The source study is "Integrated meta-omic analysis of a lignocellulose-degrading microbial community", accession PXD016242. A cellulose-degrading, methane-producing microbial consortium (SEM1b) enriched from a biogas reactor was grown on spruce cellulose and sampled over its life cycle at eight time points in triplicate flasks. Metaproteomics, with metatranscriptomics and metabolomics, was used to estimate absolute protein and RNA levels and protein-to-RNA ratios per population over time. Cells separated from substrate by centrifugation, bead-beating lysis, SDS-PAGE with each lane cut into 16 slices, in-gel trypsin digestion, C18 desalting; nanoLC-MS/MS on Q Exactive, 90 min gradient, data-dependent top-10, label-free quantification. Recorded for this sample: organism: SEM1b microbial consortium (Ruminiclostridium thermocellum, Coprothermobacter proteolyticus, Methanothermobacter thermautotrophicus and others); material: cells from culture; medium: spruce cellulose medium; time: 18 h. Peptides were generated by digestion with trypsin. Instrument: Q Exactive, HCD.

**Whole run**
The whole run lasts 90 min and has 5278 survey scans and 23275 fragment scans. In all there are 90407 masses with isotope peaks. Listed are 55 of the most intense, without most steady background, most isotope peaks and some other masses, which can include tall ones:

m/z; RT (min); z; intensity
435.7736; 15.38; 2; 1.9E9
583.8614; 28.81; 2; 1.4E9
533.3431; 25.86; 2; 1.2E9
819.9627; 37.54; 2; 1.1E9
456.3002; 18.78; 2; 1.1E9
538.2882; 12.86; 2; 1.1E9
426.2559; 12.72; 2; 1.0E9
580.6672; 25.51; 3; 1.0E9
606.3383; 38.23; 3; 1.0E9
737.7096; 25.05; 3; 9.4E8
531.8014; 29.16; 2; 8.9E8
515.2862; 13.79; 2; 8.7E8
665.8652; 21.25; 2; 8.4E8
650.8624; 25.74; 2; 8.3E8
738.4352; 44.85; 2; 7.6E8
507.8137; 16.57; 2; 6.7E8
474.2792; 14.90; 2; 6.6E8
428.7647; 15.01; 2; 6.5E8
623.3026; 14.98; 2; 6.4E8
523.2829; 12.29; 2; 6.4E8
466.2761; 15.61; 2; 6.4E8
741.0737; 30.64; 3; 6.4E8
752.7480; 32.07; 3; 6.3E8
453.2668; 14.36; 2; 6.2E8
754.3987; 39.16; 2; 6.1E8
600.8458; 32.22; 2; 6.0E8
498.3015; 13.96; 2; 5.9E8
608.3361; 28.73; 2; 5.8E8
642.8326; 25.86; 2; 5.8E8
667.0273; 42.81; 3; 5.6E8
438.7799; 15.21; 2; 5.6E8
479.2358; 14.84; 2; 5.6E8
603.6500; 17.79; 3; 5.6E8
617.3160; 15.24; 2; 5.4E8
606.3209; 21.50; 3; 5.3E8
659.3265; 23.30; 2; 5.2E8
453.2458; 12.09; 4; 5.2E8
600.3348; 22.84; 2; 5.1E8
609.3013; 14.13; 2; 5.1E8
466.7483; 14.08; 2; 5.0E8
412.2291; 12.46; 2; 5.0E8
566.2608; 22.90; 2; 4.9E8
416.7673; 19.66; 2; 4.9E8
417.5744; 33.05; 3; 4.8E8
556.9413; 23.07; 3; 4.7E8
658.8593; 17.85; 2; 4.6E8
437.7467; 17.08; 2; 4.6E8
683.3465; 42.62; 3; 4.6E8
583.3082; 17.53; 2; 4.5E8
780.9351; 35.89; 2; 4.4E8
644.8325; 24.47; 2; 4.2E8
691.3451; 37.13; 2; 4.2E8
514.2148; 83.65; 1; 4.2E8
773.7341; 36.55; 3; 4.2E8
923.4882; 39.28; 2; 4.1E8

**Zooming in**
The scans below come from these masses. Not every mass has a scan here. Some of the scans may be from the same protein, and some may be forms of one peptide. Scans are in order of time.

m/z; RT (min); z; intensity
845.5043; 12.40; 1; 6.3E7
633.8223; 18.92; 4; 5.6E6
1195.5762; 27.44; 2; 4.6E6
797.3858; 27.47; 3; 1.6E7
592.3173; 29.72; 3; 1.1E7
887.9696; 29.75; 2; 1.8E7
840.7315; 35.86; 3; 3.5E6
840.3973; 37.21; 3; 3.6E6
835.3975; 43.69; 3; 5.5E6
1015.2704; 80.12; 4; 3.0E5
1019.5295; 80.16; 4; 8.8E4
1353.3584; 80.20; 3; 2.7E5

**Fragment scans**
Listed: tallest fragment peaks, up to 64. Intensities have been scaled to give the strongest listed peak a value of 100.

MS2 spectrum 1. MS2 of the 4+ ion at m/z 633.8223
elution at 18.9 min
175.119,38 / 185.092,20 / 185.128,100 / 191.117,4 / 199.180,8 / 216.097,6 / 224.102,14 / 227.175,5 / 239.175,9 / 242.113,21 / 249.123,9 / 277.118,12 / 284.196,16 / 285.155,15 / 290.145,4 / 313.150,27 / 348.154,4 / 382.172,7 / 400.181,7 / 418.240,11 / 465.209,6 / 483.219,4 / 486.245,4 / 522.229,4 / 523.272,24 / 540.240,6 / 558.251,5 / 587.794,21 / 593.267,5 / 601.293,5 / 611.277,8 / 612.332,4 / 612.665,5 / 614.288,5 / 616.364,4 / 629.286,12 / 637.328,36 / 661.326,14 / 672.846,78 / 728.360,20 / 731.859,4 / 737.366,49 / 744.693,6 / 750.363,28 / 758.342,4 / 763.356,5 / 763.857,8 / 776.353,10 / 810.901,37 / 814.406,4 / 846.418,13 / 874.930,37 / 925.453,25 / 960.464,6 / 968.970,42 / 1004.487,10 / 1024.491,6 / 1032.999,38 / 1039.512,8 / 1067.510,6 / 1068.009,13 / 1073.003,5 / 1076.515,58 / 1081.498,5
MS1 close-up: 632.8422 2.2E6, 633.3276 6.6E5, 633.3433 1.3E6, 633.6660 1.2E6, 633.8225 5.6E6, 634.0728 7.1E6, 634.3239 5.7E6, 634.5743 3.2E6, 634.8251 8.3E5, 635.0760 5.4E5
Peak annotations:
175.119 y1
661.326 y5
776.353 y6
523.272 y8++
587.794 y9++
637.328 y10++
672.846 y11++
737.366 y12++
810.901 y13++
846.418 y14++
874.930 y15++
925.453 y16++
968.970 y17++
1004.487 y18++
1032.999 y19++
1076.515 y20++
750.363 y21+++
185.128 b2
284.196 b3
758.342 y6-H2O
728.360 y12-H2O++
960.464 y17-NH3++
1024.491 y19-NH3++
1067.510 y20-H2O++
1068.009 y20-NH3++
185.092 internal PS
216.097 internal SGA
224.102 internal PSG-H2O
242.113 internal PSG
249.123 internal FE-CO
277.118 internal FE
313.150 internal PSGA
348.154 internal AFE
400.181 internal PSGAS
Shortlist:
1. ALVPSGASTGAFEAVELRDGDK[Carbamidomethyl]ER | 55%
2. ALVPSGASTGAFEAVELRDGD[Carbamidomethyl]KER | 10%
3. ALVPSGASTGAFEAVELRDGDKE[Carbamidomethyl]R | 5%
4. something unlisted | 30%
From: Enolase (eno, A0A1H3A0H0, Tepidimicrobium xylanilyticum), if the peptide is right

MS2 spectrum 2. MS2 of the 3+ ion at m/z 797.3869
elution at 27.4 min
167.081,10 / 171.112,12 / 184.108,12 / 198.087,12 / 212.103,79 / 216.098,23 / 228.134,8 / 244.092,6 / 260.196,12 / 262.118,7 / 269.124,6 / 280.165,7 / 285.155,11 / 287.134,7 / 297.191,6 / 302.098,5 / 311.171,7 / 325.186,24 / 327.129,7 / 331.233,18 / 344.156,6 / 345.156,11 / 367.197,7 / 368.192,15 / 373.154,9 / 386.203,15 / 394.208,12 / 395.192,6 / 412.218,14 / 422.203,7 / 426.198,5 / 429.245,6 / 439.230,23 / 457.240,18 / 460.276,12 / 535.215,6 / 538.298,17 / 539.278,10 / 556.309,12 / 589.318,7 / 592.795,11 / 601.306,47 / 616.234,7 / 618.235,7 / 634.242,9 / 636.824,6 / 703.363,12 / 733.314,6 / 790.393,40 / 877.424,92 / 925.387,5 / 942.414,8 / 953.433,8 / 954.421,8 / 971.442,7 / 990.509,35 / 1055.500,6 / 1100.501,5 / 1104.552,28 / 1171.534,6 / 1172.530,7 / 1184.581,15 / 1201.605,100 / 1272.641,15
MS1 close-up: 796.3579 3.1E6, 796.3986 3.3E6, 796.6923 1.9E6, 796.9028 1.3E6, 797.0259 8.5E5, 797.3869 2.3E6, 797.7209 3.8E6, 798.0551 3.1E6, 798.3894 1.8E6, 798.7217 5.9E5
Peak annotations:
260.196 y2
331.233 y3
460.276 y4
589.318 y5
703.363 y6
790.393 y7
877.424 y8
990.509 y9
1104.552 y10
1201.605 y11
601.306 y11++
1272.641 y12
636.824 y12++
171.112 b2
285.155 b3
386.203 b4
457.240 b5
556.309 b6
971.442 b11
1184.581 y11-NH3
592.795 y11-NH3++
368.192 b4-H2O
439.230 b5-H2O
538.298 b6-H2O
539.278 b6-NH3
953.433 b11-H2O
954.421 b11-NH3
1100.501 b12-H2O
1171.534 b13-H2O
1172.530 b13-NH3
429.245 a5
184.108 internal PN-CO
198.087 internal NT-H2O
212.103 internal PN
216.098 internal NT
228.134 internal LN
244.092 internal NE
262.118 internal GGF
269.124 internal NTA-H2O
287.134 internal NTA
302.098 internal GDE
325.186 internal PNL
412.218 internal PNLS
Shortlist:
1. GLNTAVGDEGGFAPNLSSNEEALK | 99%
From: Enolase (eno, A0A1H3A0H0, Tepidimicrobium xylanilyticum)

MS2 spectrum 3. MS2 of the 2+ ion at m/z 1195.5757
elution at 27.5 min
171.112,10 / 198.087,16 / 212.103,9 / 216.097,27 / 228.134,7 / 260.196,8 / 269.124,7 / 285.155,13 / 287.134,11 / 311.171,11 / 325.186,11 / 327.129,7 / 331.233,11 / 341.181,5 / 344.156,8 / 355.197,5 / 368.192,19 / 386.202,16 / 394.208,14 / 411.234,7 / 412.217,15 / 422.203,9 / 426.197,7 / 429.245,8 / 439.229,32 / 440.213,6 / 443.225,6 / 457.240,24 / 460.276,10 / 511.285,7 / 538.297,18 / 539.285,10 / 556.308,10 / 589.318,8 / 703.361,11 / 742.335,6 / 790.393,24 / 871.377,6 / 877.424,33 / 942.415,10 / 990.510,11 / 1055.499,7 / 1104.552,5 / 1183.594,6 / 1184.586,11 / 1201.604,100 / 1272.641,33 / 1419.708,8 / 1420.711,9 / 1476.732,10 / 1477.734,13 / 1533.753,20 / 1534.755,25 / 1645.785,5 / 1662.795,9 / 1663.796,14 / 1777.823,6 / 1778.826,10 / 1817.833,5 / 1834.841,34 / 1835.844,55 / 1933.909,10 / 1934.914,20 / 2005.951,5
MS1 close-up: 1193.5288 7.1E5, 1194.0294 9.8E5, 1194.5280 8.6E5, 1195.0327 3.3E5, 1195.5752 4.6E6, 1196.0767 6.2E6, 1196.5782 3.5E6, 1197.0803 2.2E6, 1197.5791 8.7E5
The same neutral mass as scan 2, at another charge and at about the same time. The peaks in common include that scan's y5, y6, y7, y8, y9, y10, y11 and y12.
Peak annotations:
260.196 y2
331.233 y3
460.276 y4
589.318 y5
703.361 y6
790.393 y7
877.424 y8
990.510 y9
1104.552 y10
1201.604 y11
1272.641 y12
1419.708 y13
1476.732 y14
1533.753 y15
1662.795 y16
1777.823 y17
1834.841 y18
1933.909 y19
171.112 b2
285.155 b3
386.202 b4
457.240 b5
556.308 b6
1183.594 y11-H2O
1184.586 y11-NH3
368.192 b4-H2O
439.229 b5-H2O
440.213 b5-NH3
538.297 b6-H2O
539.285 b6-NH3
429.245 a5
198.087 internal NT-H2O
212.103 internal PN
216.097 internal NT
228.134 internal LN
269.124 internal NTA-H2O
287.134 internal NTA
325.186 internal PNL
412.217 internal PNLS
1420.711 y13 13C
1477.734 y14 13C
1534.755 y15 13C
1663.796 y16 13C
1778.826 y17 13C
1835.844 y18 13C
1934.914 y19 13C
Shortlist:
1. GLNTAVGDEGGFAPNLSSNEEALK | 99%
From: Enolase (eno, A0A1H3A0H0, Tepidimicrobium xylanilyticum)

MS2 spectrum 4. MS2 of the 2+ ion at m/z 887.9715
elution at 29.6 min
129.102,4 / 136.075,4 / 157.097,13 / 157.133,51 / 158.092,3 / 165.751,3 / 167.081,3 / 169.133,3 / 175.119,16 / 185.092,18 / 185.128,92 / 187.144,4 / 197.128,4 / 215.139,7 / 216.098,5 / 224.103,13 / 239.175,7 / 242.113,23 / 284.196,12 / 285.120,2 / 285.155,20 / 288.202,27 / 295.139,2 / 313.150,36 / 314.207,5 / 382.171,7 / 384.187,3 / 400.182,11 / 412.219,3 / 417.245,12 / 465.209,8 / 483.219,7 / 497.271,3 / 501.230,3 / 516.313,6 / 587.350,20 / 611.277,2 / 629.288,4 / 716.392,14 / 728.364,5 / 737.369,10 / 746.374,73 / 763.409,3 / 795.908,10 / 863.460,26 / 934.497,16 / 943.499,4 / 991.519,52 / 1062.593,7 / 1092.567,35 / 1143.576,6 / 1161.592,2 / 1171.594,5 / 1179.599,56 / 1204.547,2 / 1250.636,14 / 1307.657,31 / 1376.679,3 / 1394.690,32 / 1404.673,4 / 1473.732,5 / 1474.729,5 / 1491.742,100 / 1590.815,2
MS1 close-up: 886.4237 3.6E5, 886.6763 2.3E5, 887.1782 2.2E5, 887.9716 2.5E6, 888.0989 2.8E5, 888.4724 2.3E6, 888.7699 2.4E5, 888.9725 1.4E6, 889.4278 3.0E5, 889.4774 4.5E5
Peak annotations:
175.119 y1
288.202 y2
417.245 y3
516.313 y4
587.350 y5
716.392 y6
863.460 y7
934.497 y8
991.519 y9
1092.567 y10
1179.599 y11
1250.636 y12
1307.657 y13
1394.690 y14
1491.742 y15
746.374 y15++
1590.815 y16
795.908 y16++
185.128 b2
284.196 b3
158.092 y1-NH3
1161.592 y11-H2O
1376.679 y14-H2O
1473.732 y15-H2O
737.369 y15-H2O++
157.133 a2
157.097 internal PS-CO
167.081 internal PS-H2O
169.133 internal VP-CO
185.092 internal PS
197.128 internal VP
216.098 internal SGA
224.103 internal PSG-H2O
242.113 internal PSG
313.150 internal PSGA
400.182 internal PSGAS
501.230 internal PSGAST
1474.729 y15-H2O 13C
Shortlist:
1. ALVPSGASTGAFEAVELR | 99%
From: Enolase (eno, A0A1H3A0H0, Tepidimicrobium xylanilyticum)

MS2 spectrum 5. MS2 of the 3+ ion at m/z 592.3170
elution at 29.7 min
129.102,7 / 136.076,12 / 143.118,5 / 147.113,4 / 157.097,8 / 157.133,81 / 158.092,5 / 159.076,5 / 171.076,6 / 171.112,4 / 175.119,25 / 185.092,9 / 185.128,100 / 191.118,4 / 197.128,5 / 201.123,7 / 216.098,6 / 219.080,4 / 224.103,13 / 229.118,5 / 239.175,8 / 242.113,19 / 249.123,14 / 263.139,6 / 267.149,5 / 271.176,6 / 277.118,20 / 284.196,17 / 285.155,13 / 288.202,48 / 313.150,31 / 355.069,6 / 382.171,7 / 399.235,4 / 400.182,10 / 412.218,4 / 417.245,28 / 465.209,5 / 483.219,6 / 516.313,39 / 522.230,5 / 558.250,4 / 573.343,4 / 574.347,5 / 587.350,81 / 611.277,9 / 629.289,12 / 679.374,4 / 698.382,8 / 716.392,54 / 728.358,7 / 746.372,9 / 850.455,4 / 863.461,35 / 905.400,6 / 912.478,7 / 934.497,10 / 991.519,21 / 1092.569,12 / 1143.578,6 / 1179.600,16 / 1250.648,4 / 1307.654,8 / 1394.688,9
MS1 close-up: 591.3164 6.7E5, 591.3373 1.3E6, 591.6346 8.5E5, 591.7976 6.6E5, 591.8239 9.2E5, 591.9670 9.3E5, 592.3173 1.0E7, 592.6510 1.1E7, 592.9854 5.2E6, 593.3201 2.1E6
Same neutral mass as scan 4, at another charge and at about the same time. The peaks in common include scan 4's y7, y8, y9, y10, y11, y13, y14 and y15++.
Peak annotations:
175.119 y1
288.202 y2
417.245 y3
516.313 y4
587.350 y5
716.392 y6
863.461 y7
934.497 y8
991.519 y9
1092.569 y10
1179.600 y11
1307.654 y13
1394.688 y14
746.372 y15++
185.128 b2
284.196 b3
912.478 b11
158.092 y1-NH3
271.176 y2-NH3
399.235 y3-H2O
698.382 y6-H2O
157.133 a2
143.118 internal AV-CO
157.097 internal PS-CO
159.076 internal AS
171.112 internal AV
185.092 internal PS
197.128 internal VP
201.123 internal VE-CO
216.098 internal SGA
224.103 internal PSG-H2O
229.118 internal VE
242.113 internal PSG
249.123 internal FE-CO
277.118 internal FE
313.150 internal PSGA
400.182 internal PSGAS
Shortlist:
1. ALVPSGASTGAFEAVELR | 99%
From: Enolase (eno, A0A1H3A0H0, Tepidimicrobium xylanilyticum)

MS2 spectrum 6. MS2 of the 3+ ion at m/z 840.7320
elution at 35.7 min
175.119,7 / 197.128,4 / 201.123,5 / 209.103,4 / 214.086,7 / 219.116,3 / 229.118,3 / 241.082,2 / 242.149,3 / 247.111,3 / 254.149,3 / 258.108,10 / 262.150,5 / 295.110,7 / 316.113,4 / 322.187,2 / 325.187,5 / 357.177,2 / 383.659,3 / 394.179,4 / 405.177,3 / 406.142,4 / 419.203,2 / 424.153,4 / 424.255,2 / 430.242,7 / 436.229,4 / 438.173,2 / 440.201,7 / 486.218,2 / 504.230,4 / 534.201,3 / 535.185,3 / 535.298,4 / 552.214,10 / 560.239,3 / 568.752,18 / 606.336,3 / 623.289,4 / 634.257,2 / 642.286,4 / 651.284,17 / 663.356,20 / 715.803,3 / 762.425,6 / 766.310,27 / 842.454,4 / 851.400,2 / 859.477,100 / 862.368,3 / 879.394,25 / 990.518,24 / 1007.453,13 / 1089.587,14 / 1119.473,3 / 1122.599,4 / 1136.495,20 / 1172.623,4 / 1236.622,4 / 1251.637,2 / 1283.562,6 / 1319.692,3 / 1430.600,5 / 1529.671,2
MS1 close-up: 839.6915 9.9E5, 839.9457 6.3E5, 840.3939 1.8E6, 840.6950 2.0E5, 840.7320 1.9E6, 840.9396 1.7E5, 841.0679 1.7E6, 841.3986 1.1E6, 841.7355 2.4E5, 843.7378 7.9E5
Peak annotations:
175.119 y1
322.187 y2
436.229 y3
535.298 y4
606.336 y5
663.356 y6
762.425 y7
859.477 y8
430.242 y8++
990.518 y9
1089.587 y10
1236.622 y11
209.103 b2
438.173 b4
552.214 b5
651.284 b6
766.310 b7
383.659 b7++
879.394 b8
440.201 b8++
1007.453 b9
504.230 b9++
1136.495 b10
568.752 b10++
1283.562 b11
642.286 b11++
1430.600 b12
715.803 b12++
1529.671 b13
419.203 y3-NH3
842.454 y8-NH3
1172.623 y11-CH4SO
1319.692 y12-CH4SO
534.201 b5-H2O
535.185 b5-NH3
634.257 b6-NH3
862.368 b8-NH3
1119.473 b10-NH3
560.239 b10-NH3++
623.289 a6
851.400 a8
197.128 internal PV
201.123 internal DI-CO
219.116 internal M[Oxidation]V-CO
229.118 internal DI
242.149 internal IQ
247.111 internal M[Oxidation]V
254.149 internal PVG
258.108 internal QE
295.110 internal FM[Oxidation]
325.187 internal PVGA
357.177 internal DIQ
394.179 internal FM[Oxidation]V
405.177 internal QEF
406.142 internal EFM[Oxidation]-H2O
424.153 internal EFM[Oxidation]
424.255 internal PVGAV
486.218 internal DIQE
Shortlist:
1. HADNNVDIQEFM[Oxidation]VMPVGAVNFR as its M+1 isotope | 99%
From: Enolase (eno, A0A1H3A0H0, Tepidimicrobium xylanilyticum)

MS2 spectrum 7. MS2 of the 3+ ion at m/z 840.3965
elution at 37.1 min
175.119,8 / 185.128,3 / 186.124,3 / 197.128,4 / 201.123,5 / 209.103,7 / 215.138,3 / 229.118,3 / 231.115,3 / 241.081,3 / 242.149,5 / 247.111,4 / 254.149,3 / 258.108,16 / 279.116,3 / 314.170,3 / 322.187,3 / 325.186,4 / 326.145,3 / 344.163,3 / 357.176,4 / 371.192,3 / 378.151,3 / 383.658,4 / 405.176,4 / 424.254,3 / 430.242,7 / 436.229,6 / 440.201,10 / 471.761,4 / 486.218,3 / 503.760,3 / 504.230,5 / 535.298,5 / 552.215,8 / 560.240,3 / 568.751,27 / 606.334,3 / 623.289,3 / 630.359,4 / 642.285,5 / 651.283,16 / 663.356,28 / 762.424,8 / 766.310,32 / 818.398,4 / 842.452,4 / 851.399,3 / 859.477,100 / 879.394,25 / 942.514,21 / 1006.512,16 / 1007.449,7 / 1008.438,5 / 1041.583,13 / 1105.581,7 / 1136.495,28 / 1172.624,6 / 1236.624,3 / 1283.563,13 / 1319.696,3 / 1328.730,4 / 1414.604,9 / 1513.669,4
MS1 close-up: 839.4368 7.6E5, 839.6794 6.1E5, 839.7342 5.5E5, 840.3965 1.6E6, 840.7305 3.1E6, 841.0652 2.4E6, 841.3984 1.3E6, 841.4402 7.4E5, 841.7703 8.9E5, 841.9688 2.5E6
Peak annotations:
175.119 y1
322.187 y2
436.229 y3
535.298 y4
606.334 y5
663.356 y6
762.424 y7
859.477 y8
430.242 y8++
1006.512 y9
503.760 y9++
1105.581 y10
1236.624 y11
209.103 b2
552.215 b5
651.283 b6
326.145 b6++
766.310 b7
383.658 b7++
879.394 b8
440.201 b8++
1007.449 b9
504.230 b9++
1136.495 b10
568.751 b10++
1283.563 b11
642.285 b11++
1414.604 b12
1513.669 b13
842.452 y8-NH3
942.514 y9-CH4SO
471.761 y9-CH4SO++
1041.583 y10-CH4SO
1172.624 y11-CH4SO
1319.696 y12-CH4SO
560.240 b10-NH3++
623.289 a6
851.399 a8
197.128 internal PV
201.123 internal DI-CO
229.118 internal DI
231.115 internal MV
242.149 internal IQ
247.111 internal VM[Oxidation]
254.149 internal PVG
258.108 internal QE
279.116 internal FM
325.186 internal PVGA
344.163 internal VM[Oxidation]P
357.176 internal DIQ
371.192 internal IQE
378.151 internal MVM[Oxidation]
405.176 internal QEF
424.254 internal PVGAV
486.218 internal DIQE
Shortlist:
1. HADNNVDIQEFMVM[Oxidation]PVGAVNFR | 99%
From: Enolase (eno, A0A1H3A0H0, Tepidimicrobium xylanilyticum)

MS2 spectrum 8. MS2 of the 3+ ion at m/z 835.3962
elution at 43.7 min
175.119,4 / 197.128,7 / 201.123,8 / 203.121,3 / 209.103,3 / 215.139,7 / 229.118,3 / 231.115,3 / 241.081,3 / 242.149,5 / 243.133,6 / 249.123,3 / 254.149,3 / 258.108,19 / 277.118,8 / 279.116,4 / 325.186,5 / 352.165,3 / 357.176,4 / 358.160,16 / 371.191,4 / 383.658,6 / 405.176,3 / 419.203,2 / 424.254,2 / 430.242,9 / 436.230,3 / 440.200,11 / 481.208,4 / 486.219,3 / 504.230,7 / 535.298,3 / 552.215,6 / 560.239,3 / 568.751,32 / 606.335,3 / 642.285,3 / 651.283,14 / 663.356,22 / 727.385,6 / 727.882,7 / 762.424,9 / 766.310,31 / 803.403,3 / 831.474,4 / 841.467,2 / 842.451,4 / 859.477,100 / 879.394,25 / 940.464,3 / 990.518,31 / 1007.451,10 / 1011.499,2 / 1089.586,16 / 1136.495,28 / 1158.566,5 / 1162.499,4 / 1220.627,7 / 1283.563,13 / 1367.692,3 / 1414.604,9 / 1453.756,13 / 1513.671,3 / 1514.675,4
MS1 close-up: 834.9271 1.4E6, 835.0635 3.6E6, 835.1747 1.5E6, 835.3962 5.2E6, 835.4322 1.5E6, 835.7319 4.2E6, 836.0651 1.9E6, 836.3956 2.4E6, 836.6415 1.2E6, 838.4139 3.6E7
Peak annotations:
175.119 y1
436.230 y3
535.298 y4
606.335 y5
663.356 y6
762.424 y7
859.477 y8
430.242 y8++
990.518 y9
1089.586 y10
1220.627 y11
1367.692 y12
209.103 b2
552.215 b5
651.283 b6
766.310 b7
383.658 b7++
879.394 b8
440.200 b8++
1007.451 b9
504.230 b9++
1136.495 b10
568.751 b10++
1283.563 b11
642.285 b11++
1414.604 b12
1513.671 b13
419.203 y3-NH3
842.451 y8-NH3
560.239 b10-NH3++
197.128 internal PV
201.123 internal DI-CO
203.121 internal MV-CO
229.118 internal DI
231.115 internal MV
242.149 internal IQ
249.123 internal EF-CO
254.149 internal PVG
258.108 internal QE
277.118 internal EF
279.116 internal FM
325.186 internal PVGA
357.176 internal DIQ
371.191 internal IQE
405.176 internal QEF
424.254 internal PVGAV
486.219 internal DIQE
1514.675 b13 13C
Shortlist:
1. HADNNVDIQEFMVMPVGAVNFR as its M+1 isotope | 99%
From: Enolase (eno, A0A1H3A0H0, Tepidimicrobium xylanilyticum)

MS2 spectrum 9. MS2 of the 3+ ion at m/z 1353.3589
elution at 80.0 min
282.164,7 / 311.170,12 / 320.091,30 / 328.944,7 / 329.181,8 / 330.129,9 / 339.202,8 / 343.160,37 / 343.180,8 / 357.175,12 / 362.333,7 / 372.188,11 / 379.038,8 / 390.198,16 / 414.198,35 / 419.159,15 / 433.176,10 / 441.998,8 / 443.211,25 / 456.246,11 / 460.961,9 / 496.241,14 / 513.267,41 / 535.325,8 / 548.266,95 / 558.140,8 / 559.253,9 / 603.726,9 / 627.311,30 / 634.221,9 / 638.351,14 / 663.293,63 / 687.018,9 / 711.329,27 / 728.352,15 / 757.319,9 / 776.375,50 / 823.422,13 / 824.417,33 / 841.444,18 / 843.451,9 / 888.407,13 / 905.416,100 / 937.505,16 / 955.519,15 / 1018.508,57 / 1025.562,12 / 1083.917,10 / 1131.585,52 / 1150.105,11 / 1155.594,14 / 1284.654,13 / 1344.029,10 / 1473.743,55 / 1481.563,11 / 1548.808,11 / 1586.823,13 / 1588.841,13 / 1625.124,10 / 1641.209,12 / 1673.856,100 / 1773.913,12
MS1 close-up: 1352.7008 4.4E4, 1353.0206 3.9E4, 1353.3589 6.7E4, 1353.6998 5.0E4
Peak annotations:
390.198 y3
548.266 y5
663.293 y6
776.375 y7
905.416 y8
1018.508 y9
1131.585 y10
372.188 y3-H2O
330.129 internal AEE
343.160 internal DQV
443.211 internal IAEE
Shortlist:
1. AVDNVNNIIAEEIIGMDVFDQVGIDKLLIELDGTENK as its M+1 isotope | 20%
2. AVDNVN[Deamidated]NIIAEEIIGMDVFDQVGIDKLLIELDGTENK | 15%
3. AVDNVNN[Deamidated]IIAEEIIGMDVFDQVGIDKLLIELDGTENK | 10%
4. AVDN[Deamidated]VNNIIAEEIIGMDVFDQVGIDKLLIELDGTENK | 10%
5. something unlisted | 45%
From: Enolase (eno, A0A1H3A0H0, Tepidimicrobium xylanilyticum), if the peptide is right

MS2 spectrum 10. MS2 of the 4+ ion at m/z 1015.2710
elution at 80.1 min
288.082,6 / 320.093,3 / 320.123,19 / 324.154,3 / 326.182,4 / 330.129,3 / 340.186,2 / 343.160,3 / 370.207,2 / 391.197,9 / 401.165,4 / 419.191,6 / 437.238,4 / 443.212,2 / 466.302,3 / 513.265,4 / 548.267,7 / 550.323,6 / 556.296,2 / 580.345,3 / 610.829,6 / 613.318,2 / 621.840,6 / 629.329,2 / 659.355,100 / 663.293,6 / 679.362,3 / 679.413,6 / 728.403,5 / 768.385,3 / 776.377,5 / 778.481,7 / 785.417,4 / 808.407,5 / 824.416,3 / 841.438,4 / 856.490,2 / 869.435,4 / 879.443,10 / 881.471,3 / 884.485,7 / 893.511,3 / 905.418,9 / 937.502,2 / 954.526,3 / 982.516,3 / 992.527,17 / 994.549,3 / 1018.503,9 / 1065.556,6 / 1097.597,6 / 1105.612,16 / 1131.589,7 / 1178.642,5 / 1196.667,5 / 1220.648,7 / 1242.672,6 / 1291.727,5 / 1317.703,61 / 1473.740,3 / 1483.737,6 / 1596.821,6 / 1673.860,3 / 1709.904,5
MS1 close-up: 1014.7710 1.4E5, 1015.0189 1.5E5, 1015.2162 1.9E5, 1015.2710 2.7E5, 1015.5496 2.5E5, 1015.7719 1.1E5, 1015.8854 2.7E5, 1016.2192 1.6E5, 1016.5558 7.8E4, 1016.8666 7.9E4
Peak annotations:
548.267 y5
663.293 y6
776.377 y7
905.418 y8
1018.503 y9
1131.589 y10
401.165 b4
1065.556 y19-NH3++
Shortlist:
1. AVDN[Deamidated]VNNIIAEEIIGMDVFDQVGIDKLLIELDGTENK | 50%
2. something unlisted | 50%
From: Enolase (eno, A0A1H3A0H0, Tepidimicrobium xylanilyticum), if the peptide is right

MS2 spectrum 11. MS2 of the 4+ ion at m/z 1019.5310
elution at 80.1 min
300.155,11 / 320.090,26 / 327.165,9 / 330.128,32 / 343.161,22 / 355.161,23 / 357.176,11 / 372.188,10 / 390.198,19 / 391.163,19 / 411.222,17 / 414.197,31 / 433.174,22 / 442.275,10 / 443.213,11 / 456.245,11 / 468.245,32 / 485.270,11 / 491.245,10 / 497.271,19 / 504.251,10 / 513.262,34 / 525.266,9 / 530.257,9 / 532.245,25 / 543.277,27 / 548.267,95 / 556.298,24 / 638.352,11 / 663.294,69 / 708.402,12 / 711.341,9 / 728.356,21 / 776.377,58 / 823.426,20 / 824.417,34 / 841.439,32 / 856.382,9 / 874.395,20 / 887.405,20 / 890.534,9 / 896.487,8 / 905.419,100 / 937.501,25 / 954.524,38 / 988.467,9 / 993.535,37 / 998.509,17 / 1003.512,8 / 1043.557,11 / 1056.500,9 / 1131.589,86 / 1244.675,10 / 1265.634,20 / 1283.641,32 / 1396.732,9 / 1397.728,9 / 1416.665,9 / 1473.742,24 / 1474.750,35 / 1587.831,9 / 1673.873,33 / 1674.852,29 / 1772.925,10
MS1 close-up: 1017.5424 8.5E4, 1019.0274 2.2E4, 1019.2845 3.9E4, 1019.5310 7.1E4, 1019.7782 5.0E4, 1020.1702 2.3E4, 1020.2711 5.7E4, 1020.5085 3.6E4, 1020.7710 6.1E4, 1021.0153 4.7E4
Peak annotations:
390.198 y3
491.245 y4
548.267 y5
663.294 y6
776.377 y7
905.419 y8
1131.589 y10
1244.675 y11
1673.873 y30++
372.188 y3-H2O
530.257 y5-H2O
887.405 y8-H2O
320.090 internal GM[Oxidation]D
330.128 internal AEE
343.161 internal DQV
391.163 internal FDQ
433.174 internal IGM[Oxidation]D
443.213 internal IAEE
Shortlist:
1. AVDNVNNIIAEEIIGM[Oxidation]DVFDQVGIDKLLIELDGTENK as its M+2 isotope | 60%
2. AVDN[Deamidated]VNNIIAEEIIGM[Oxidation]DVFDQVGIDKLLIELDGTENK as its M+1 isotope | 10%
3. AVDNVN[Deamidated]NIIAEEIIGM[Oxidation]DVFDQVGIDKLLIELDGTENK as its M+1 isotope | 10%
4. AVDNVNN[Deamidated]IIAEEIIGM[Oxidation]DVFDQVGIDKLLIELDGTENK as its M+1 isotope | 10%
5. something unlisted | 10%
From: Enolase (eno, A0A1H3A0H0, Tepidimicrobium xylanilyticum)

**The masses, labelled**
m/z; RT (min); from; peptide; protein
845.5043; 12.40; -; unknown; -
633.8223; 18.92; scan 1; ALVPSGASTGAFEAVELRDGDK[Carbamidomethyl]ER (uncertain); eno, if the peptide is right
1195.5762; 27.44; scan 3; GLNTAVGDEGGFAPNLSSNEEALK; eno
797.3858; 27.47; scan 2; GLNTAVGDEGGFAPNLSSNEEALK; eno
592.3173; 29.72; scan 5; ALVPSGASTGAFEAVELR; eno
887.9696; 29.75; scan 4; ALVPSGASTGAFEAVELR; eno
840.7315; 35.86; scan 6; HADNNVDIQEFM[Oxidation]VMPVGAVNFR as its M+1 isotope; eno
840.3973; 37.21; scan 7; HADNNVDIQEFMVM[Oxidation]PVGAVNFR; eno
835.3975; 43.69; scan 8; HADNNVDIQEFMVMPVGAVNFR as its M+1 isotope; eno
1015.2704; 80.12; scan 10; AVDN[Deamidated]VNNIIAEEIIGMDVFDQVGIDKLLIELDGTENK (only a guess); eno, if the peptide is right
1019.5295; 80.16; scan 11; AVDNVNNIIAEEIIGM[Oxidation]DVFDQVGIDKLLIELDGTENK as its M+2 isotope (uncertain); eno
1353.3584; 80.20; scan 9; AVDNVNNIIAEEIIGMDVFDQVGIDKLLIELDGTENK as its M+1 isotope (only a guess); eno, if the peptide is right

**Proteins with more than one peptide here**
- Scans 2, 3, 4, 5, 6, 7, 8 and 11: 4 peptides of Enolase (eno, A0A1H3A0H0, Tepidimicrobium xylanilyticum). These scans cover residues 35-52, 67-103, 155-176 and 197-220 of its 430 residues. Scans 1, 9 and 10 may belong here too.